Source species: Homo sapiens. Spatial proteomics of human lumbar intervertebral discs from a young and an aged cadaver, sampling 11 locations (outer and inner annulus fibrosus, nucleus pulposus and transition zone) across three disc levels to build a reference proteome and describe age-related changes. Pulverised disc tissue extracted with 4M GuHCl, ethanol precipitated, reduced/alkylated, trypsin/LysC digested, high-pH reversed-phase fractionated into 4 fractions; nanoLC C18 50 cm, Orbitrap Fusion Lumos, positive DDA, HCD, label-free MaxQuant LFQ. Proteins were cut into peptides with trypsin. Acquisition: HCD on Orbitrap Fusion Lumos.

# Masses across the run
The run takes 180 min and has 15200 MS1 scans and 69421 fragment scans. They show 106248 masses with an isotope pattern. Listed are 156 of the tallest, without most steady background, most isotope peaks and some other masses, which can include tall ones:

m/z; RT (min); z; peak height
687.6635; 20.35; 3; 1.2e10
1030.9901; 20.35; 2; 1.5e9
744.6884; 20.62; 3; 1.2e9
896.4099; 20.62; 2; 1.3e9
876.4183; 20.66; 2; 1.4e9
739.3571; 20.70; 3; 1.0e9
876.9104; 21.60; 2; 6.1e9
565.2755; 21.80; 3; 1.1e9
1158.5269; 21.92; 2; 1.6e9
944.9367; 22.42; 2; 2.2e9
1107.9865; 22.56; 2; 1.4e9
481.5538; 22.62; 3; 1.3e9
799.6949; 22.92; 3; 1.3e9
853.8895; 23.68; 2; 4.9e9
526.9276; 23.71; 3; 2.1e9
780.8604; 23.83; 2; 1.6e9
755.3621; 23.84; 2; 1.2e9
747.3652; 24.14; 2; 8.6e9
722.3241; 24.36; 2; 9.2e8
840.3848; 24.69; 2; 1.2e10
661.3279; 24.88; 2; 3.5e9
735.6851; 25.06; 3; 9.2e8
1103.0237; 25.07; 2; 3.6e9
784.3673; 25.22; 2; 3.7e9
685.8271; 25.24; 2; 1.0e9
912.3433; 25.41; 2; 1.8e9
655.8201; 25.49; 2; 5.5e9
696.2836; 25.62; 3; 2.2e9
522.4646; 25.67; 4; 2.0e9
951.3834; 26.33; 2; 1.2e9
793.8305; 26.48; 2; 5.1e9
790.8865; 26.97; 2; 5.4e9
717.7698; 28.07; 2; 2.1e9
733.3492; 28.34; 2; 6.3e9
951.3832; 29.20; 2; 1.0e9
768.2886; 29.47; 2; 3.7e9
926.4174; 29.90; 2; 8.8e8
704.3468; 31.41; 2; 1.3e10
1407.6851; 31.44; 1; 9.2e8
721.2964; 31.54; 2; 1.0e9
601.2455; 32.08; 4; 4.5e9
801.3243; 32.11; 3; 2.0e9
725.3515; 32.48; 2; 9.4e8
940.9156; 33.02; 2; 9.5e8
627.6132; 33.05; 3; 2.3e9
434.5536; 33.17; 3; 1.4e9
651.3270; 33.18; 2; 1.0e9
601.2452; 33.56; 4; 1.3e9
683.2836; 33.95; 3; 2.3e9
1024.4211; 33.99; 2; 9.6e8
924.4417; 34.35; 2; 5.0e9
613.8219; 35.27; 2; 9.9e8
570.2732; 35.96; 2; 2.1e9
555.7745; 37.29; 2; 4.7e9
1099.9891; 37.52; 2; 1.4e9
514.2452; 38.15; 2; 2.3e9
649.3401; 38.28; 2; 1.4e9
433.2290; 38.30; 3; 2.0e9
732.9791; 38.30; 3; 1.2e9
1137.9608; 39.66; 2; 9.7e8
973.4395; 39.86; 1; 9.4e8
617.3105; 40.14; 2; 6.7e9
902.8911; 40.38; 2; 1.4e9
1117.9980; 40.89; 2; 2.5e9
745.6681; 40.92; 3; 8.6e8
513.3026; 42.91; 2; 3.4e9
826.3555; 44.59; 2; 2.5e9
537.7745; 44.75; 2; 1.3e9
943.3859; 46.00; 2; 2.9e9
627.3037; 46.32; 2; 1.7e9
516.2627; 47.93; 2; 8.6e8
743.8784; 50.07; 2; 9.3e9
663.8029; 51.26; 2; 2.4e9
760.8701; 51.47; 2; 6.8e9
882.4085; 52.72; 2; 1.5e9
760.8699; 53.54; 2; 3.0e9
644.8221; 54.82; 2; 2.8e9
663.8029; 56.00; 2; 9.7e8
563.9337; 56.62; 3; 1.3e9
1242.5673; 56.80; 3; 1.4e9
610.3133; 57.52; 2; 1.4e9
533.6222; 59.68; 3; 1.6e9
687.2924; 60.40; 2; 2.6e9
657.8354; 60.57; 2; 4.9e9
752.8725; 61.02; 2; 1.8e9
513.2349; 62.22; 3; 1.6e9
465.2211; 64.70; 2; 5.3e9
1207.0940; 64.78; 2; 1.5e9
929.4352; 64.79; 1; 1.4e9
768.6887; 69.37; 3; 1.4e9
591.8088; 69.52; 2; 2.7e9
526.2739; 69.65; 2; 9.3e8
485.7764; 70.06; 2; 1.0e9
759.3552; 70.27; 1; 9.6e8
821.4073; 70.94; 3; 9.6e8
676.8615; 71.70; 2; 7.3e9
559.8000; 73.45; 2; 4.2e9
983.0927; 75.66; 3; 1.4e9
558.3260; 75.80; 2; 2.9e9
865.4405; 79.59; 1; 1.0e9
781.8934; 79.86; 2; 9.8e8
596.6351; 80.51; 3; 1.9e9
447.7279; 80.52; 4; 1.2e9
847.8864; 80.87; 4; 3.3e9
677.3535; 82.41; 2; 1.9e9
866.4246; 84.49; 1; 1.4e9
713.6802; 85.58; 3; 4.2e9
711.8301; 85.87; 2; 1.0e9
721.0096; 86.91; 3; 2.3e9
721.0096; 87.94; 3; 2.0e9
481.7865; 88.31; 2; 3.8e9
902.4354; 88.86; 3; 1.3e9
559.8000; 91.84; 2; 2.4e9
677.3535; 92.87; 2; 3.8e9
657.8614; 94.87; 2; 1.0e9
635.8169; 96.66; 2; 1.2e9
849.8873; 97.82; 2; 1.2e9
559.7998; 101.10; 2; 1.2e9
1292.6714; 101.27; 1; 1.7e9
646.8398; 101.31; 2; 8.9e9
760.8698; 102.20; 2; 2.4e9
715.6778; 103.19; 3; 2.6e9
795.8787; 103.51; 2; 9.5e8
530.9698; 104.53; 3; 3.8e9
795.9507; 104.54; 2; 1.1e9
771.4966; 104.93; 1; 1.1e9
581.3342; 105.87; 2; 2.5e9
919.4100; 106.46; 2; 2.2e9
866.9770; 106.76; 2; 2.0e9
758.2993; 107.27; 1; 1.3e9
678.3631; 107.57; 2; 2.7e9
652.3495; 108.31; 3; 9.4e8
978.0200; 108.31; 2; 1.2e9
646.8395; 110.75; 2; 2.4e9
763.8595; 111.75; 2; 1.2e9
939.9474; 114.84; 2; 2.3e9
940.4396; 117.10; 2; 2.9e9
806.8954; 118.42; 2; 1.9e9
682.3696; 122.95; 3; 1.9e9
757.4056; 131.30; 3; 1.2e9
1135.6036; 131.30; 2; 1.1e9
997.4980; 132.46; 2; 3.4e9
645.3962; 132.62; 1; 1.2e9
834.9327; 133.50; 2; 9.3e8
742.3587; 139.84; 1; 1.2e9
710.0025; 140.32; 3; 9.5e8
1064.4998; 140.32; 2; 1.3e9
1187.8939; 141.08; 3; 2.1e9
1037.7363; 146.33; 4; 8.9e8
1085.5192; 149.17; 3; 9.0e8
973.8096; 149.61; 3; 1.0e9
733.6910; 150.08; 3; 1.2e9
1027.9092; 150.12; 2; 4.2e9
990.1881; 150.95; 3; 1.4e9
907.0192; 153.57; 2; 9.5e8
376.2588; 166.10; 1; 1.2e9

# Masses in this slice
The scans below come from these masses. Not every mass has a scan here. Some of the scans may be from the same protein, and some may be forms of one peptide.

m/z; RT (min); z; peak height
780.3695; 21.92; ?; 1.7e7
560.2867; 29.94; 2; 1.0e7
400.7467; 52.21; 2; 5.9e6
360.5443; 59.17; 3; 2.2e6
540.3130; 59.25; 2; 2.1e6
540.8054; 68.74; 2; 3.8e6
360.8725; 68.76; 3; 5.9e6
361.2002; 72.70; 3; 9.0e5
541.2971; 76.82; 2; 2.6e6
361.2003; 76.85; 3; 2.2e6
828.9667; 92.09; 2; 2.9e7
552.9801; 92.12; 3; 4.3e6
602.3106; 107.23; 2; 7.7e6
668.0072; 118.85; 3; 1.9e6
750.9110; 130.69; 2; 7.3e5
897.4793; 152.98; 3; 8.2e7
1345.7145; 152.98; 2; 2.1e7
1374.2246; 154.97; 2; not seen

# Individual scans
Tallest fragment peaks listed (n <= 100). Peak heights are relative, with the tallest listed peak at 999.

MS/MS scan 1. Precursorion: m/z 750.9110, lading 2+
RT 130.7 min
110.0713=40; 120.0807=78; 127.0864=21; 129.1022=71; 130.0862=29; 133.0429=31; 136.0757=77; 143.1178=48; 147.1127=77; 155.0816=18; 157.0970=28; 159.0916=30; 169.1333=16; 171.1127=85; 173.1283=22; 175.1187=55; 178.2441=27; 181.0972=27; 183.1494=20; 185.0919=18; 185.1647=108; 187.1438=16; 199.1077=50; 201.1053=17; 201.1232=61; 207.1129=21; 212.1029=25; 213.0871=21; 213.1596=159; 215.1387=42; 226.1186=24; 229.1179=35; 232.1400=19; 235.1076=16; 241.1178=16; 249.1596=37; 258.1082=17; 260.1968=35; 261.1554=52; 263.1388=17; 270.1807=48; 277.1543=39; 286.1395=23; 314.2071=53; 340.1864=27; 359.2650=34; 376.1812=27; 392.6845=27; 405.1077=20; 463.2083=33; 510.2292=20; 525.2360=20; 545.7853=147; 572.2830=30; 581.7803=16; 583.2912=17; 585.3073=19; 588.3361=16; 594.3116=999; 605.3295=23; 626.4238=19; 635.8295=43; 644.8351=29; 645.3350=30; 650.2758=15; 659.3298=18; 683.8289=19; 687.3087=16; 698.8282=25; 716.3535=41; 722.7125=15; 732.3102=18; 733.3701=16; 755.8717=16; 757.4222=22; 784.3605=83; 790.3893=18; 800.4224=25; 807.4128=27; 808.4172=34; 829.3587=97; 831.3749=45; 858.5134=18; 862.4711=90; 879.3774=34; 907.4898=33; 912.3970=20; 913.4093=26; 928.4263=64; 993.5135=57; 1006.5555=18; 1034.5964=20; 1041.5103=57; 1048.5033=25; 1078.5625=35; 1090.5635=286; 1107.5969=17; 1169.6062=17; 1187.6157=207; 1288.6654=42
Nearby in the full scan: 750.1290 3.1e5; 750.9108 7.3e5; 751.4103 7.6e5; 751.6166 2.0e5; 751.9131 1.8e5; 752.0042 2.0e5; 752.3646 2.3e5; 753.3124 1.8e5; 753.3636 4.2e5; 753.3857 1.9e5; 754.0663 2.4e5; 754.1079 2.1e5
Fragment assignments: 147.1127 = y(1), 260.1968 = y(2), 359.2650 = y(3), 605.3295 = y(5), 862.4711 = y(8), 993.5135 = y(9), 1090.5635 = y(10), 545.7853 = y(10)++, 1187.6157 = y(11), 594.3116 = y(11)++, 1288.6654 = y(12), 644.8351 = y(12)++, 213.1596 = b(2), 314.2071 = b(3), 129.1022 = y(1)-H2O, 130.0862 = y(1)-NH3, 1169.6062 = y(11)-H2O, 585.3073 = y(11)-H2O++, 635.8295 = y(12)-H2O++, 185.1647 = a(2), 171.1127 = internal-TP-CO, 173.1283 = internal-TV-CO, 181.0972 = internal-TP-H2O, 187.1438 = internal-LT-CO, 199.1077 = internal-TP, 201.1232 = internal-TV, 215.1387 = internal-LT, 583.2912 = internal-PPMGTV, 645.3350 = y(12)++ iso1
Peptide: VLTPPMGTVMDVLK (confident)

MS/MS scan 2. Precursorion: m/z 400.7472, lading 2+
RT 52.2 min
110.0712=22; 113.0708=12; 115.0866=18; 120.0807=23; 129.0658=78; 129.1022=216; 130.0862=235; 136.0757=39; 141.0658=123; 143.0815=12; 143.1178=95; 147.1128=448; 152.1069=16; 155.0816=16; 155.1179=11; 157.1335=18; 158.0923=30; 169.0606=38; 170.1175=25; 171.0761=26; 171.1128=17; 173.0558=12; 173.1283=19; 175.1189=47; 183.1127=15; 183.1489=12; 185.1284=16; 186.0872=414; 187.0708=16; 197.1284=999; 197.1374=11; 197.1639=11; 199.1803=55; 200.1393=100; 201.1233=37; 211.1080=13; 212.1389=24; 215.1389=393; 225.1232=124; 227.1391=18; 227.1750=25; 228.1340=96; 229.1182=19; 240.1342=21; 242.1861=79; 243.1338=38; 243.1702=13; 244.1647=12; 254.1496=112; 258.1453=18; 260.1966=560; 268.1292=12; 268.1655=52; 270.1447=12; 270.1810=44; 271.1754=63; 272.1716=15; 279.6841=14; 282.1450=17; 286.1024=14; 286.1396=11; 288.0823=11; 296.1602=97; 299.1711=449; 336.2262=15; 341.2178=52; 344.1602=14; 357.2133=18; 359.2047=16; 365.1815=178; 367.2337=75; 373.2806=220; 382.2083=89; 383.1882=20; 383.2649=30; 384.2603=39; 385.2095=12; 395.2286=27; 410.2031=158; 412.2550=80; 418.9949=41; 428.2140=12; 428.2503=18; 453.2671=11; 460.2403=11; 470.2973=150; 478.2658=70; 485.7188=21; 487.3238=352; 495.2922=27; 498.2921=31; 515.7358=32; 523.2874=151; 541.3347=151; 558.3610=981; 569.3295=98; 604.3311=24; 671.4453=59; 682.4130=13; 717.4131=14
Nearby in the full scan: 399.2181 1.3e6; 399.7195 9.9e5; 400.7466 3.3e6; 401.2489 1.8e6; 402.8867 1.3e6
Fragment assignments: 147.1128 = y(1), 260.1966 = y(2), 373.2806 = y(3), 487.3238 = y(4), 244.1647 = y(4)++, 558.3610 = y(5), 279.6841 = y(5)++, 671.4453 = y(6), 336.2262 = y(6)++, 243.1338 = b(2), 428.2140 = b(4), 129.1022 = y(1)-H2O, 130.0862 = y(1)-NH3, 242.1861 = y(2)-H2O, 243.1702 = y(2)-NH3, 470.2973 = y(4)-NH3, 541.3347 = y(5)-NH3, 225.1232 = b(2)-H2O, 296.1602 = b(3)-H2O, 410.2031 = b(4)-H2O, 523.2874 = b(5)-H2O, 215.1389 = a(2), 157.1335 = internal-LA-CO, 158.0923 = internal-AN-CO, 185.1284 = internal-LA, 186.0872 = internal-AN, 199.1803 = internal-IL-CO, 200.1393 = internal-NI-CO, 227.1750 = internal-IL, 228.1340 = internal-NI, 299.1711 = internal-LAN, 341.2178 = internal-NIL, 412.2550 = internal-LANI
Peptide: ELANILK (confident)

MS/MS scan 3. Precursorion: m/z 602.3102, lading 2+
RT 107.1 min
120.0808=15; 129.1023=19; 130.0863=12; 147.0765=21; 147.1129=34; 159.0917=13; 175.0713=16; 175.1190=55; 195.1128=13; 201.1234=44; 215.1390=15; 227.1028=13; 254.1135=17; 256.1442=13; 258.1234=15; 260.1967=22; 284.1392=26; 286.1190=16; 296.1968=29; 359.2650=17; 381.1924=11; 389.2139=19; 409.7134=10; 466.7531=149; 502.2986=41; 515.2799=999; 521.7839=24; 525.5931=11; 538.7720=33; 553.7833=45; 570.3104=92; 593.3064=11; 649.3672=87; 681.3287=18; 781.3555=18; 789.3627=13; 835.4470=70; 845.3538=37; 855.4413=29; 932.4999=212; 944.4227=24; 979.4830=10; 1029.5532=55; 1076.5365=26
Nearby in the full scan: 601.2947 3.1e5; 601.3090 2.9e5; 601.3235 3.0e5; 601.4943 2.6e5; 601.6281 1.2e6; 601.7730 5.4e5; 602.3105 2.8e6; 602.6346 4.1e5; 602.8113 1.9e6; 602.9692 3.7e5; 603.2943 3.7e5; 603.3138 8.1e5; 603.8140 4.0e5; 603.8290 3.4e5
Fragment assignments: 175.1190 = y(1), 389.2139 = y(3), 502.2986 = y(4), 649.3672 = y(5), 835.4470 = y(6), 932.4999 = y(7), 466.7531 = y(7)++, 1029.5532 = y(8), 515.2799 = y(8)++, 175.0713 = b(2), 409.7134 = y(6)-NH3++, 254.1135 = b(3)-H2O, 147.0765 = a(2), 593.3064 = precursor-H2O++, 195.1128 = internal-PP, 256.1442 = internal-PW-CO, 284.1392 = internal-PW, 381.1924 = internal-PPW, 120.0808 = immonium F, 159.0917 = immonium W
Peptide: SSPPWFIVDR (fairly confident)

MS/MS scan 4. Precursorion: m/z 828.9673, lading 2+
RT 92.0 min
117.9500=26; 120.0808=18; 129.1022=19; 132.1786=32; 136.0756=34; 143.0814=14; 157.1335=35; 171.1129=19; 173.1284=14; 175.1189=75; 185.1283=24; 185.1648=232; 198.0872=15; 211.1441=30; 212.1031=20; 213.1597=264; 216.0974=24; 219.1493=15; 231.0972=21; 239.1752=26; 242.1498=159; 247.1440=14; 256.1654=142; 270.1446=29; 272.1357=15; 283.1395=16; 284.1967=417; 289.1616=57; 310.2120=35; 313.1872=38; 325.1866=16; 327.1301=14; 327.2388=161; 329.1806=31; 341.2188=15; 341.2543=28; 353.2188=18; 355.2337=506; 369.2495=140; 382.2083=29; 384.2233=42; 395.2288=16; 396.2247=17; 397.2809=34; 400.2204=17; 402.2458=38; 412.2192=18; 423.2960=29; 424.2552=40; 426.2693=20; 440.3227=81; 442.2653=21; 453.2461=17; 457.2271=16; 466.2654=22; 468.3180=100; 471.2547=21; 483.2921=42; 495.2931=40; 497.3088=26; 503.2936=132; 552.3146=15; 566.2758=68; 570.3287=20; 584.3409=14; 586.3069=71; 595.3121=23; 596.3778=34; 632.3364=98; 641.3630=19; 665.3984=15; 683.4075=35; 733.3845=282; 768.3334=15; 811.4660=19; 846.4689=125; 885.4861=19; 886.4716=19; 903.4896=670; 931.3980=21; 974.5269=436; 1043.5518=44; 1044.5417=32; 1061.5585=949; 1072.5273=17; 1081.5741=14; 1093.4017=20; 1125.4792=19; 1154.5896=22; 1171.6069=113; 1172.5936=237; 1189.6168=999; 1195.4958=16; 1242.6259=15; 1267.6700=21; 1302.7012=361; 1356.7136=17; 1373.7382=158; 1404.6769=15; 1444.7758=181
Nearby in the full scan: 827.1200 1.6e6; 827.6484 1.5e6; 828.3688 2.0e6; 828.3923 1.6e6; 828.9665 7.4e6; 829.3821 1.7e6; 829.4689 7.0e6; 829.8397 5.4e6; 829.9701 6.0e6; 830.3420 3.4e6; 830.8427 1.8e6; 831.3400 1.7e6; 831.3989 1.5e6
Fragment assignments: 175.1189 = y(1), 289.1616 = y(2), 402.2458 = y(3), 503.2936 = y(4), 632.3364 = y(5), 733.3845 = y(6), 846.4689 = y(7), 903.4896 = y(8), 974.5269 = y(9), 1061.5585 = y(10), 1189.6168 = y(11), 595.3121 = y(11)++, 1302.7012 = y(12), 1373.7382 = y(13), 1444.7758 = y(14), 213.1597 = b(2), 284.1967 = b(3), 355.2337 = b(4), 468.3180 = b(5), 596.3778 = b(6), 683.4075 = b(7), 811.4660 = b(9), 272.1357 = y(2)-NH3, 885.4861 = y(8)-H2O, 1043.5518 = y(10)-H2O, 1171.6069 = y(11)-H2O, 1172.5936 = y(11)-NH3, 586.3069 = y(11)-H2O++, 1356.7136 = y(13)-NH3, 665.3984 = b(7)-H2O, 185.1648 = a(2), 327.2388 = a(4), 440.3227 = a(5), 143.0814 = internal-AA, 157.1335 = internal-AI-CO, 171.1129 = internal-VA, 185.1283 = internal-AI, 198.0872 = internal-QS-H2O, 216.0974 = internal-QS, 231.0972 = internal-TE, 242.1498 = internal-IQ, 256.1654 = internal-AAI, 313.1872 = internal-AIQ, 329.1806 = internal-IQS, 384.2233 = internal-AAIQ, 400.2204 = internal-AIQS
Peptide: LVAAIQSAGLTETLNR (confident)

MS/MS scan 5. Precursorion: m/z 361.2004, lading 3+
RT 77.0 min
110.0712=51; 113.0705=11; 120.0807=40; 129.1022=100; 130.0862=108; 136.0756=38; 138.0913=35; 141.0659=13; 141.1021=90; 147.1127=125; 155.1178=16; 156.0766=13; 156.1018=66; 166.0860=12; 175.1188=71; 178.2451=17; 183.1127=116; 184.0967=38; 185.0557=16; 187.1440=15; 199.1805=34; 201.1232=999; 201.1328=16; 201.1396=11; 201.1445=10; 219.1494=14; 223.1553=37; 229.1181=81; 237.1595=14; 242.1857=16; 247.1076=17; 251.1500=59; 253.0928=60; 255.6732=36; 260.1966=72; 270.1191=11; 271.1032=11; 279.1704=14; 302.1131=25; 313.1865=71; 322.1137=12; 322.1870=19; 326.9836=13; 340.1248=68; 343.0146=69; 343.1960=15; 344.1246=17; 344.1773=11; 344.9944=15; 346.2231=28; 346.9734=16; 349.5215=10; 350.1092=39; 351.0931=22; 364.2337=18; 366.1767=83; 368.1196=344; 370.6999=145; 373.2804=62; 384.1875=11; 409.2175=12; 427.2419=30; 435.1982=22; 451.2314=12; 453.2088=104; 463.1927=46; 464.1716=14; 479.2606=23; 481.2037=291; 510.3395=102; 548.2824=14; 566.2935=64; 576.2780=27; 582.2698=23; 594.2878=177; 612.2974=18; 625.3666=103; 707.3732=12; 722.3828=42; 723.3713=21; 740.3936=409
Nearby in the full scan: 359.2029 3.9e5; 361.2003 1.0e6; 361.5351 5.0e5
Fragment assignments: 147.1127 = y(1), 260.1966 = y(2), 373.2804 = y(3), 187.1440 = y(3)++, 510.3395 = y(4), 255.6732 = y(4)++, 625.3666 = y(5), 313.1865 = y(5)++, 740.3936 = y(6), 370.6999 = y(6)++, 427.2419 = y(7)++, 229.1181 = b(2), 129.1022 = y(1)-H2O, 130.0862 = y(1)-NH3, 242.1857 = y(2)-H2O, 723.3713 = y(6)-NH3, 201.1232 = a(2), 223.1553 = internal-HI-CO, 251.1500 = internal-HI, 253.0928 = internal-N(deam)H, 364.2337 = internal-HIL, 366.1767 = internal-N(deam)HI, 368.1196 = internal-N(deam)N(deam)H, 479.2606 = internal-N(deam)HIL, 481.2037 = internal-LN(deam)N(deam)H, 110.0712 = immonium H
Peptide: DLLN(deam)N(deam)HILK (confident)

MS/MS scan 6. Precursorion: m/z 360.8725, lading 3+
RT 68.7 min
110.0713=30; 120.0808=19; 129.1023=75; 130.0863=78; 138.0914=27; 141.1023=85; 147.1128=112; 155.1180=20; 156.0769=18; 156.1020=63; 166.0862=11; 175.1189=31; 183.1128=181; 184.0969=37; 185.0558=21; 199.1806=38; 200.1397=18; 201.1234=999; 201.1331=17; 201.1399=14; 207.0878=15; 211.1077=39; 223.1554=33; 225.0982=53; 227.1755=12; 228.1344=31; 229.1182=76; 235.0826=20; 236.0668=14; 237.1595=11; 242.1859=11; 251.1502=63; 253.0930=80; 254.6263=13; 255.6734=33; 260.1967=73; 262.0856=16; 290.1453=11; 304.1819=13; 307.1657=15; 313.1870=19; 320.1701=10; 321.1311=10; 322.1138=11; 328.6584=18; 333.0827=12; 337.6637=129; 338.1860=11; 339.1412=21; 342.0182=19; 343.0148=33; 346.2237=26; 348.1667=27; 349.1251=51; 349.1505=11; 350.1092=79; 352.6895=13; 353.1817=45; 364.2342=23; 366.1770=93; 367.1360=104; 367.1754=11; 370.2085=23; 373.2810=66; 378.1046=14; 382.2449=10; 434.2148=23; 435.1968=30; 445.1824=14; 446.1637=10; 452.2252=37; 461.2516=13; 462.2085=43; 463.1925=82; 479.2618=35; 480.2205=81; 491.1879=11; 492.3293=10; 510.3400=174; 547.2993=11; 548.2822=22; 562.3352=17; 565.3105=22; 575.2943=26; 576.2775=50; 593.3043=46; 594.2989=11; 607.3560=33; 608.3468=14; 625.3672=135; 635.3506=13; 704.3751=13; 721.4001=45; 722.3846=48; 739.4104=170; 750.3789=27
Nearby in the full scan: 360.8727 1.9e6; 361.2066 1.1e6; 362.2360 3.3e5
Relative to scan 5, this peptide measures about 0.98 Da lighter. Recurring here: that scan's b(2), y(1), y(2), y(3), y(4), y(4)++, y(5) and y(5)++. Shifted by that mass, divided by the ion's charge: that scan's y(6) to 739.4104, y(6)++ to 370.2085.
Fragment assignments: 147.1128 = y(1), 260.1967 = y(2), 373.2810 = y(3), 510.3400 = y(4), 255.6734 = y(4)++, 625.3672 = y(5), 313.1870 = y(5)++, 739.4104 = y(6), 370.2085 = y(6)++, 229.1182 = b(2), 129.1023 = y(1)-H2O, 130.0863 = y(1)-NH3, 242.1859 = y(2)-H2O, 492.3293 = y(4)-H2O, 722.3846 = y(6)-NH3, 211.1077 = b(2)-H2O, 201.1234 = a(2), 199.1806 = internal-LL-CO, 200.1397 = internal-LN-CO, 223.1554 = internal-HI-CO, 225.0982 = internal-N(deam)H-CO, 227.1755 = internal-LL, 228.1344 = internal-LN, 251.1502 = internal-HI, 253.0930 = internal-N(deam)H, 364.2342 = internal-HIL, 366.1770 = internal-N(deam)HI, 367.1360 = internal-NN(deam)H, 479.2618 = internal-N(deam)HIL, 480.2205 = internal-LNN(deam)H, 110.0713 = immonium H
Peptide: DLLNN(deam)HILK (confident)

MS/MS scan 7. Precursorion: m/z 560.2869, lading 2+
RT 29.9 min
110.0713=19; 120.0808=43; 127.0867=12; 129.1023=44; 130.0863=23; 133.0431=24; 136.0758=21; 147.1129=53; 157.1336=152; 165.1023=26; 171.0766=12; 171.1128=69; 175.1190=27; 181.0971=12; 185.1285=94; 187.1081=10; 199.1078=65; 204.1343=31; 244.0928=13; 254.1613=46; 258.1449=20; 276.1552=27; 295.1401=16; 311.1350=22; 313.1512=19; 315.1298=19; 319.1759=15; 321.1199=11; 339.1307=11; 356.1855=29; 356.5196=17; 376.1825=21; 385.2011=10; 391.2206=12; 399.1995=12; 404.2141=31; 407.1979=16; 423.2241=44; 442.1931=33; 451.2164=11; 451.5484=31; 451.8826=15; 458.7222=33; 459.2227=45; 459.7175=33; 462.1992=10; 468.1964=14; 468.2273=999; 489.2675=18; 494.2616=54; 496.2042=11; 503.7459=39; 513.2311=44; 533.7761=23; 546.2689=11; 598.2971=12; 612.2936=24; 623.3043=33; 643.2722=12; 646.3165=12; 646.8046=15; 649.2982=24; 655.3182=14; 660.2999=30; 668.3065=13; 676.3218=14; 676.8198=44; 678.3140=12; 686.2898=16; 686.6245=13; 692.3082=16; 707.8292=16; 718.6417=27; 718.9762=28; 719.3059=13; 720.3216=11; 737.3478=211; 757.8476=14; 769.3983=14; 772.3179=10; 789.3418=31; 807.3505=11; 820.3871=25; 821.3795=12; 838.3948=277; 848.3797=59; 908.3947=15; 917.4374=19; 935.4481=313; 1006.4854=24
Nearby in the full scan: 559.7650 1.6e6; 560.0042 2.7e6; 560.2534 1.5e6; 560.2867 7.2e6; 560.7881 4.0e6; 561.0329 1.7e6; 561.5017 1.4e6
Fragment assignments: 147.1129 = y(1), 276.1552 = y(2), 423.2241 = y(3), 494.2616 = y(4), 623.3043 = y(5), 737.3478 = y(6), 838.3948 = y(7), 935.4481 = y(8), 468.2273 = y(8)++, 1006.4854 = y(9), 503.7459 = y(9)++, 185.1285 = b(2), 129.1023 = y(1)-H2O, 130.0863 = y(1)-NH3, 258.1449 = y(2)-H2O, 720.3216 = y(6)-NH3, 820.3871 = y(7)-H2O, 917.4374 = y(8)-H2O, 459.2227 = y(8)-H2O++, 459.7175 = y(8)-NH3++, 157.1336 = a(2), 171.1128 = internal-PT-CO, 181.0971 = internal-PT-H2O, 199.1078 = internal-PT, 244.0928 = internal-NE, 295.1401 = internal-PTN-H2O, 313.1512 = internal-PTN, 315.1298 = internal-NEA, 442.1931 = internal-PTNE, 462.1992 = internal-NEAF, 513.2311 = internal-PTNEA, 660.2999 = internal-PTNEAF, 120.0808 = immonium F
Peptide: LAPTNEAFEK (confident)

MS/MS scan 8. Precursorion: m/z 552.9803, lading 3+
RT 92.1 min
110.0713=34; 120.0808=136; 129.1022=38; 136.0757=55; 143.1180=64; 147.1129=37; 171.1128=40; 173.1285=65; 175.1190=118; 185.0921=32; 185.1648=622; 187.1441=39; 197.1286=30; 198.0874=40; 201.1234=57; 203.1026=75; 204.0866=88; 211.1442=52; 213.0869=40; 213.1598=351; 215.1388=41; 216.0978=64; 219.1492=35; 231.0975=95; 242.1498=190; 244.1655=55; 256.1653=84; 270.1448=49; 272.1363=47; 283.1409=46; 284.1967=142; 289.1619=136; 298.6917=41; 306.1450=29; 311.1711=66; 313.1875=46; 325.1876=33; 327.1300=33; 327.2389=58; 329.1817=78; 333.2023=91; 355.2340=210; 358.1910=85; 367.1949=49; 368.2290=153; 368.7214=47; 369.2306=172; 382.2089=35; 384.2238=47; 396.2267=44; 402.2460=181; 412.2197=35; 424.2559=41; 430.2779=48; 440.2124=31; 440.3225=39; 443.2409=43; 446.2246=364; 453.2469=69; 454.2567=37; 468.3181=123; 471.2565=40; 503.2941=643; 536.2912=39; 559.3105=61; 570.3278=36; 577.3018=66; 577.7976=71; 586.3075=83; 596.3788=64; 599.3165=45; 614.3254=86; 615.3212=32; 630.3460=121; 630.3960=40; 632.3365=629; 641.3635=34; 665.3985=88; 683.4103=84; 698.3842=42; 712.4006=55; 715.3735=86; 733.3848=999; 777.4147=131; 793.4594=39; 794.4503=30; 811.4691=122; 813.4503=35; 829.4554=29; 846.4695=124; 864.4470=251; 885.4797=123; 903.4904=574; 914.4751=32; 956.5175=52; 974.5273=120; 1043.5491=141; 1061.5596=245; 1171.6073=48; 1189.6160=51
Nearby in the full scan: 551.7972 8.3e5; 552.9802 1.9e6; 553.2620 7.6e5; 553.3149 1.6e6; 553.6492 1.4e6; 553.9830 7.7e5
The same neutral mass as scan 4, at another charge and at about the same time. Recurring here: scan 4's y(4), y(5), y(6), y(7), y(8), y(9), y(10) and y(11).
Fragment assignments: 175.1190 = y(1), 289.1619 = y(2), 402.2460 = y(3), 503.2941 = y(4), 632.3365 = y(5), 733.3848 = y(6), 367.1949 = y(6)++, 846.4695 = y(7), 903.4904 = y(8), 974.5273 = y(9), 1061.5596 = y(10), 1189.6160 = y(11), 213.1598 = b(2), 284.1967 = b(3), 355.2340 = b(4), 468.3181 = b(5), 596.3788 = b(6), 683.4103 = b(7), 811.4691 = b(9), 272.1363 = y(2)-NH3, 614.3254 = y(5)-H2O, 715.3735 = y(6)-H2O, 358.1910 = y(6)-H2O++, 885.4797 = y(8)-H2O, 443.2409 = y(8)-H2O++, 956.5175 = y(9)-H2O, 1043.5491 = y(10)-H2O, 1171.6073 = y(11)-H2O, 586.3075 = y(11)-H2O++, 665.3985 = b(7)-H2O, 793.4594 = b(9)-H2O, 185.1648 = a(2), 327.2389 = a(4), 440.3225 = a(5), 143.1180 = internal-VA-CO, 171.1128 = internal-VA, 187.1441 = internal-LT-CO, 197.1286 = internal-LT-H2O, 198.0874 = internal-QS-H2O, 203.1026 = internal-TE-CO, 213.0869 = internal-TE-H2O, 215.1388 = internal-LT, 216.0978 = internal-QS, 231.0975 = internal-TE, 242.1498 = internal-IQ, 256.1653 = internal-AAI, 311.1711 = internal-IQS-H2O, 313.1875 = internal-AIQ, 329.1817 = internal-IQS, 384.2238 = internal-AAIQ
Peptide: LVAAIQSAGLTETLNR (confident)

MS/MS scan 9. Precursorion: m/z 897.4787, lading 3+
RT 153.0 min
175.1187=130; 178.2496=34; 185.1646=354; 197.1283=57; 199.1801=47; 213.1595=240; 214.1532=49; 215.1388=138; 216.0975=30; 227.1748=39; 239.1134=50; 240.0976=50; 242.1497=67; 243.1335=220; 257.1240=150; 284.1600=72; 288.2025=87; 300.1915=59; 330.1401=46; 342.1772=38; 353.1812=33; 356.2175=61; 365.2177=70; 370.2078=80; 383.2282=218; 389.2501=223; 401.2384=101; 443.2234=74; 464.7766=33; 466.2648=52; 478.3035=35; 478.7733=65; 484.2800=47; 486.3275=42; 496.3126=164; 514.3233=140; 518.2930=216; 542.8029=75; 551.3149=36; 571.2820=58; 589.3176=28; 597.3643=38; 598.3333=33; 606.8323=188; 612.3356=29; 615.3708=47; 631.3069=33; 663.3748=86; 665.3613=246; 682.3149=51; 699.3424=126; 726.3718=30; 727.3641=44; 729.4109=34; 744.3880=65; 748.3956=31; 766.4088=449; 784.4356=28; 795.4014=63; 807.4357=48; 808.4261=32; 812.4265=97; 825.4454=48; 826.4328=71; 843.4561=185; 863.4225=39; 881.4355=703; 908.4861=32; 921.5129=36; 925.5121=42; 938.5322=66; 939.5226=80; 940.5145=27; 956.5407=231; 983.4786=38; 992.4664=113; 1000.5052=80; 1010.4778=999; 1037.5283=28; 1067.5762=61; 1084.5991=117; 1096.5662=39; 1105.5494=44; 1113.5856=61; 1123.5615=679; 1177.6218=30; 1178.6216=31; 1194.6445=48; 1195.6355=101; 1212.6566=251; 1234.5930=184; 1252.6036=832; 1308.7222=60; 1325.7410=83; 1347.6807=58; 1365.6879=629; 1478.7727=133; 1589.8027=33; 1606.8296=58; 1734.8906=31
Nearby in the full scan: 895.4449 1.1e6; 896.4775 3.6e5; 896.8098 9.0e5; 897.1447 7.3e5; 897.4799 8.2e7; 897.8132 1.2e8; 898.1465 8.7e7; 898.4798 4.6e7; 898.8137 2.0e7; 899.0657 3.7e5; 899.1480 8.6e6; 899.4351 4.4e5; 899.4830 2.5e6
Fragment assignments: 175.1187 = y(1), 288.2025 = y(2), 389.2501 = y(3), 518.2930 = y(4), 665.3613 = y(5), 766.4088 = y(6), 881.4355 = y(7), 1010.4778 = y(8), 1123.5615 = y(9), 1252.6036 = y(10), 1365.6879 = y(11), 1478.7727 = y(12), 1606.8296 = y(13), 1734.8906 = y(14), 213.1595 = b(2), 300.1915 = b(3), 401.2384 = b(4), 514.3233 = b(5), 615.3708 = b(6), 729.4109 = b(7), 843.4561 = b(8), 956.5407 = b(9), 1084.5991 = b(10), 1212.6566 = b(11), 1325.7410 = b(12), 748.3956 = y(6)-H2O, 863.4225 = y(7)-H2O, 992.4664 = y(8)-H2O, 1105.5494 = y(9)-H2O, 1234.5930 = y(10)-H2O, 1347.6807 = y(11)-H2O, 1589.8027 = y(13)-NH3, 795.4014 = y(13)-NH3++, 383.2282 = b(4)-H2O, 496.3126 = b(5)-H2O, 597.3643 = b(6)-H2O, 825.4454 = b(8)-H2O, 826.4328 = b(8)-NH3, 938.5322 = b(9)-H2O, 1067.5762 = b(10)-NH3, 1194.6445 = b(11)-H2O, 1195.6355 = b(11)-NH3, 1308.7222 = b(12)-NH3, 185.1646 = a(2), 486.3275 = a(5), 197.1283 = internal-TI-H2O, 199.1801 = internal-II-CO, 214.1532 = internal-IQ-CO, 215.1388 = internal-TI, 216.0975 = internal-TN, 227.1748 = internal-II, 242.1497 = internal-IQ, 243.1335 = internal-IE, 257.1240 = internal-QQ, 330.1401 = internal-TNN, 342.1772 = internal-NNI, 356.2175 = internal-IIE, 370.2078 = internal-IQQ, 443.2234 = internal-ITNN
Peptide: VISTITNNIQQIIEIEDTFETLR (confident)

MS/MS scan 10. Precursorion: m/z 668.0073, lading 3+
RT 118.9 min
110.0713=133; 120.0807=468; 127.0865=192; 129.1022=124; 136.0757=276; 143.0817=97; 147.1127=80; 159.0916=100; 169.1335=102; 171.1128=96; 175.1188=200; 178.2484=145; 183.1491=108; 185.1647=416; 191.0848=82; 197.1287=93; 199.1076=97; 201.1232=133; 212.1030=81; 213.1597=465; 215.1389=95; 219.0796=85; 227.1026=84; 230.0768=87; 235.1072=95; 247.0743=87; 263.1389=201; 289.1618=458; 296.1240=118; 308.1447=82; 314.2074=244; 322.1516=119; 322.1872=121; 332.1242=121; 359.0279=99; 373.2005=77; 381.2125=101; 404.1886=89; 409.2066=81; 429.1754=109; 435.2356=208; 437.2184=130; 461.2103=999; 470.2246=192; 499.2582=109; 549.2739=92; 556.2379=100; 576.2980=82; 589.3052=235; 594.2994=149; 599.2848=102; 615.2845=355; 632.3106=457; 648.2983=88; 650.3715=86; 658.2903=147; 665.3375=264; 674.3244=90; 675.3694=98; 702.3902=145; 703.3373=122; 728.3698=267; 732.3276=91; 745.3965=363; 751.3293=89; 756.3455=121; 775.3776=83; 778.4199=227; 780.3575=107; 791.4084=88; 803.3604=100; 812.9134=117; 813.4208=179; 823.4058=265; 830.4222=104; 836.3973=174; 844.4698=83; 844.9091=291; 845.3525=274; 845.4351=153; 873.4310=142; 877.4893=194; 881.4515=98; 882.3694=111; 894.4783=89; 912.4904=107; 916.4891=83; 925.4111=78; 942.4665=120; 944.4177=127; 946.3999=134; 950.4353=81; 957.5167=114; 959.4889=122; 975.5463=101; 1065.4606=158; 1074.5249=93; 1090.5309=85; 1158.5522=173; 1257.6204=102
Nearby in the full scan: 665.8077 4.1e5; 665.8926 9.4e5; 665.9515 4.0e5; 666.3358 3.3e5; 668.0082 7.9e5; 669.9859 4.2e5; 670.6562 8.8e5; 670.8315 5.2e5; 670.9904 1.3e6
Compared with scan 1, the neutral mass is about 501.19 Da heavier. Shared peaks include scan 1's b(2) and b(3). Shifted by that mass, divided by the ion's charge: scan 1's y(11)++ to 844.9091 (y(15)++ here).
Fragment assignments: 175.1188 = y(1), 289.1618 = y(2), 404.1886 = y(3), 461.2103 = y(4), 632.3106 = y(5), 745.3965 = y(6), 373.2005 = y(6)++, 844.4698 = y(7), 959.4889 = y(8), 1090.5309 = y(9), 844.9091 = y(15)++, 213.1597 = b(2), 314.2074 = b(3), 813.4208 = b(8), 912.4904 = b(9), 1158.5522 = b(11), 1257.6204 = b(12), 615.2845 = y(5)-NH3, 308.1447 = y(5)-NH3++, 728.3698 = y(6)-NH3, 942.4665 = y(8)-NH3, 665.3375 = y(12)-H2O++, 812.9134 = y(15)-CH4SO++, 836.3973 = y(15)-NH3++, 894.4783 = b(9)-H2O, 791.4084 = b(15)-NH3++, 185.1647 = a(2), 171.1128 = internal-TP-CO, 197.1287 = internal-LT-H2O, 199.1076 = internal-TP, 201.1232 = internal-TV, 215.1389 = internal-LT, 219.0796 = internal-MD-CO, 230.0768 = internal-DN, 247.0743 = internal-MD, 599.2848 = internal-PPM(ox)GTV
Peptide: VLTPPM(ox)GTVMDVLK(carb)GDNR (tentative); or VLTP(ox)PMGTVMDVLK(carb)GDNR (doubtful); or VLTPP(ox)MGTVMDVLK(carb)GDNR (doubtful)
Too few site-determining ions to place the modification firmly.

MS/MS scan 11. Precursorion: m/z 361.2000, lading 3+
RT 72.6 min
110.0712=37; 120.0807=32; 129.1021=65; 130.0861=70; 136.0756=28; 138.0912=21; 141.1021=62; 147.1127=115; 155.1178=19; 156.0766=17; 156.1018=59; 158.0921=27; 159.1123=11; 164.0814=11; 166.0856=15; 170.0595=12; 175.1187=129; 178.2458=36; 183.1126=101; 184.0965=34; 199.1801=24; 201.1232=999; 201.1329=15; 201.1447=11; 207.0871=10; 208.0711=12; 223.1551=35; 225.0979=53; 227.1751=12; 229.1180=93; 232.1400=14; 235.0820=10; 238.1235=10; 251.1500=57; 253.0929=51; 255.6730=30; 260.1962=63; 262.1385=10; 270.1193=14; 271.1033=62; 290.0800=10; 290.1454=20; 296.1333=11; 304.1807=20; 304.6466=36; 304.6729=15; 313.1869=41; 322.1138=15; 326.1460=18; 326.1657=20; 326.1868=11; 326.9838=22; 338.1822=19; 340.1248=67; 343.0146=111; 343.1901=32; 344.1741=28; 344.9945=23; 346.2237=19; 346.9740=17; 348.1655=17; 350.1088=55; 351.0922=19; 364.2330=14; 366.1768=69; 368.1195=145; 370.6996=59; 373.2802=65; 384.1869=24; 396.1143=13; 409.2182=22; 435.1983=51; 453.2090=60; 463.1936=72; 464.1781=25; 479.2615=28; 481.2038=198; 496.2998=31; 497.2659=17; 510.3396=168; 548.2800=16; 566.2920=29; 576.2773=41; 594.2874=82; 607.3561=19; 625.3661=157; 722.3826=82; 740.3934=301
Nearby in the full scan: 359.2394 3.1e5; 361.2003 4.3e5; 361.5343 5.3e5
Same precursor as scan 5, but 4 min earlier. The peaks in common include scan 5's y(2), y(3), y(4), y(4)++, y(5), y(5)++, y(6) and y(6)++.
Fragment assignments: 147.1127 = y(1), 260.1962 = y(2), 373.2802 = y(3), 510.3396 = y(4), 255.6730 = y(4)++, 625.3661 = y(5), 313.1869 = y(5)++, 740.3934 = y(6), 370.6996 = y(6)++, 229.1180 = b(2), 129.1021 = y(1)-H2O, 130.0861 = y(1)-NH3, 304.6729 = y(5)-NH3++, 201.1232 = a(2), 199.1801 = internal-LL-CO, 223.1551 = internal-HI-CO, 225.0979 = internal-N(deam)H-CO, 227.1751 = internal-LL, 251.1500 = internal-HI, 253.0929 = internal-N(deam)H, 364.2330 = internal-HIL, 366.1768 = internal-N(deam)HI, 368.1195 = internal-N(deam)N(deam)H, 479.2615 = internal-N(deam)HIL, 481.2038 = internal-LN(deam)N(deam)H, 110.0712 = immonium H
Peptide: DLLN(deam)N(deam)HILK (confident)

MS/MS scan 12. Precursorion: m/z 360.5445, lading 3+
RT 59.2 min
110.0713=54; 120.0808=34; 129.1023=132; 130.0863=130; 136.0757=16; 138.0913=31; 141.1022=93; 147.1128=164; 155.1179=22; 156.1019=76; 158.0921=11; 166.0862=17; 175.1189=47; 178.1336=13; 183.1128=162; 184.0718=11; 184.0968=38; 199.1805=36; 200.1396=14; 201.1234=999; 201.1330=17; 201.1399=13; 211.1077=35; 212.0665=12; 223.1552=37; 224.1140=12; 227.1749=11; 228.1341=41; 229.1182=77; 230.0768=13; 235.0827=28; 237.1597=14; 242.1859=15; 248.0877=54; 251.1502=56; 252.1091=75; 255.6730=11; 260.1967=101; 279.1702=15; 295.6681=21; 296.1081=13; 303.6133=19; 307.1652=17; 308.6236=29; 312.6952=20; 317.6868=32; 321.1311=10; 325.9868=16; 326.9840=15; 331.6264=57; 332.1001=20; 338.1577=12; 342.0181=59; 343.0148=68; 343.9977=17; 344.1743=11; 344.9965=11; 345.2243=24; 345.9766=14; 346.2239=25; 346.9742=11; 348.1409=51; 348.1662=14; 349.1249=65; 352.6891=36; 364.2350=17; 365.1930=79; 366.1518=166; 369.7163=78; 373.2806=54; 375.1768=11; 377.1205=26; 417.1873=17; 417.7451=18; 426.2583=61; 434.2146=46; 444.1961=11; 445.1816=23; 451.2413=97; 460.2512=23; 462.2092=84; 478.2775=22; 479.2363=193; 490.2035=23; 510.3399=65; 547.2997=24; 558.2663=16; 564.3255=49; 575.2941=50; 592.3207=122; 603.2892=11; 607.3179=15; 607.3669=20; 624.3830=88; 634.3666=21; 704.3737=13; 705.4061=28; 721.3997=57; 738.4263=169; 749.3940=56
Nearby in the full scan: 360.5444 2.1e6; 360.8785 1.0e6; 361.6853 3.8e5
Compared with scan 6, this peptide measures about 0.98 Da lighter. Recurring here: that scan's b(2), y(1), y(2), y(3), y(4) and y(4)++. Shifted by that mass, divided by the ion's charge: that scan's y(5) to 624.3830, y(5)++ to 312.6952, y(6) to 738.4263, y(6)++ to 369.7163.
Fragment assignments: 147.1128 = y(1), 260.1967 = y(2), 373.2806 = y(3), 510.3399 = y(4), 255.6730 = y(4)++, 624.3830 = y(5), 312.6952 = y(5)++, 738.4263 = y(6), 369.7163 = y(6)++, 426.2583 = y(7)++, 229.1182 = b(2), 129.1023 = y(1)-H2O, 130.0863 = y(1)-NH3, 242.1859 = y(2)-H2O, 721.3997 = y(6)-NH3, 417.7451 = y(7)-NH3++, 211.1077 = b(2)-H2O, 201.1234 = a(2), 199.1805 = internal-LL-CO, 200.1396 = internal-LN-CO, 223.1552 = internal-HI-CO, 224.1140 = internal-NH-CO, 227.1749 = internal-LL, 228.1341 = internal-LN, 251.1502 = internal-HI, 252.1091 = internal-NH, 364.2350 = internal-HIL, 365.1930 = internal-NHI, 366.1518 = internal-NNH, 478.2775 = internal-NHIL, 479.2363 = internal-LNNH, 110.0713 = immonium H
Peptide: DLLNNHILK (confident)

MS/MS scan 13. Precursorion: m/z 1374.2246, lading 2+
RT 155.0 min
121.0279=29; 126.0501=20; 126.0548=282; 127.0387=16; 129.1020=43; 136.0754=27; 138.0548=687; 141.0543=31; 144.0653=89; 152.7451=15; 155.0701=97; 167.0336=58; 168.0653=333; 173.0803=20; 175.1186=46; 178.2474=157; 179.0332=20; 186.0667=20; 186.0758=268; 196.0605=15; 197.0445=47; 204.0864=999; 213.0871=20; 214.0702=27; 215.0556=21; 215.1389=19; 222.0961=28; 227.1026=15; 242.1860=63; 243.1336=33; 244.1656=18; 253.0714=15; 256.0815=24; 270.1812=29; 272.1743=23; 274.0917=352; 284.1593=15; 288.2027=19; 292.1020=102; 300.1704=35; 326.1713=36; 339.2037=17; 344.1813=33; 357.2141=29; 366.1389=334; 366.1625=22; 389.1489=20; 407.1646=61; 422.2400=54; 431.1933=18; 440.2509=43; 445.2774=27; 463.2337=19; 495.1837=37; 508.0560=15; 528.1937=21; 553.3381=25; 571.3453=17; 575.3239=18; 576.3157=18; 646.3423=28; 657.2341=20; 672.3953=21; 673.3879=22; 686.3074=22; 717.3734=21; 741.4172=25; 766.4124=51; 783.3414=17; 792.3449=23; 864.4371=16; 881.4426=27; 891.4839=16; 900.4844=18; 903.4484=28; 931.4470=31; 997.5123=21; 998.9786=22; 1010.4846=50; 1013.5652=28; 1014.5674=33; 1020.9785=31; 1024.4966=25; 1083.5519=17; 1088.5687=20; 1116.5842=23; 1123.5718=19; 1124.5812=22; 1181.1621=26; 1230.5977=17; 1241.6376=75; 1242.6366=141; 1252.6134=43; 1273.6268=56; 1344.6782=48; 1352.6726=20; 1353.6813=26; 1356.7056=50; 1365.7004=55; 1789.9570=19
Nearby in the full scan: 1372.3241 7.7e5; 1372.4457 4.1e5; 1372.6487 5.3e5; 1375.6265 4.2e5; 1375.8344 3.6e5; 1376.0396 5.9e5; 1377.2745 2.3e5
Fragment assignments: 175.1186 = y(1), 288.2027 = y(2), 766.4124 = y(6), 881.4426 = y(7), 1010.4846 = y(8), 1123.5718 = y(9), 1252.6134 = y(10), 1365.7004 = y(11), 270.1812 = b(2), 357.2141 = b(3), 571.3453 = b(5), 672.3953 = b(6), 900.4844 = b(8), 1013.5652 = b(9), 339.2037 = b(3)-H2O, 440.2509 = b(4)-H2O, 553.3381 = b(5)-H2O, 1124.5812 = b(10)-NH3, 129.1020 = a(1), 242.1860 = a(2), 1014.5674 = b(9) iso1
Peptide: (cam)-VISTITNNIQQIIEIEDTFETLR (tentative)

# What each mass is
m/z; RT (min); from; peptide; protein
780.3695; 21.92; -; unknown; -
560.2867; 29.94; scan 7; LAPTNEAFEK; TGFBI
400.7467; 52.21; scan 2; ELANILK; TGFBI (or a close relative)
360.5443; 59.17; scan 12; DLLNNHILK; TGFBI
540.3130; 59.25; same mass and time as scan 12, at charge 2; DLLNNHILK; TGFBI
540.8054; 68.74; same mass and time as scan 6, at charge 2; DLLNN(deam)HILK; TGFBI
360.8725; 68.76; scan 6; DLLNN(deam)HILK; TGFBI
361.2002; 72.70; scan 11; DLLN(deam)N(deam)HILK; TGFBI
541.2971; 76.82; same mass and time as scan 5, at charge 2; DLLN(deam)N(deam)HILK; TGFBI
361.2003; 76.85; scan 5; DLLN(deam)N(deam)HILK; TGFBI
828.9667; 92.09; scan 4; LVAAIQSAGLTETLNR; TGFBI
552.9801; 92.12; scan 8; LVAAIQSAGLTETLNR; TGFBI
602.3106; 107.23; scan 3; SSPPWFIVDR; SERPINE2
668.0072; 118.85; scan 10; VLTPPM(ox)GTVMDVLK(carb)GDNR (site uncertain); TGFBI
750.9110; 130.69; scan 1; VLTPPMGTVMDVLK; TGFBI
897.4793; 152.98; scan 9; VISTITNNIQQIIEIEDTFETLR; TGFBI
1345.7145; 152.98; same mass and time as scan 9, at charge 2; VISTITNNIQQIIEIEDTFETLR; TGFBI
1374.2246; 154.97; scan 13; (cam)-VISTITNNIQQIIEIEDTFETLR (only a guess); TGFBI, if the peptide is right

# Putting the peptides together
- Scans 1, 2, 4, 5, 6, 7, 8, 9, 10, 11 and 12: 7 peptides of Transforming growth factor-beta-induced protein ig-h3 (TGFBI, Q15582). These scans cover residues 235-257, 278-287, 305-313, 497-514, 518-533 and 564-570 of its 683 residues. 1 of the peptides could also come from a close relative. Scan 13 may belong here too.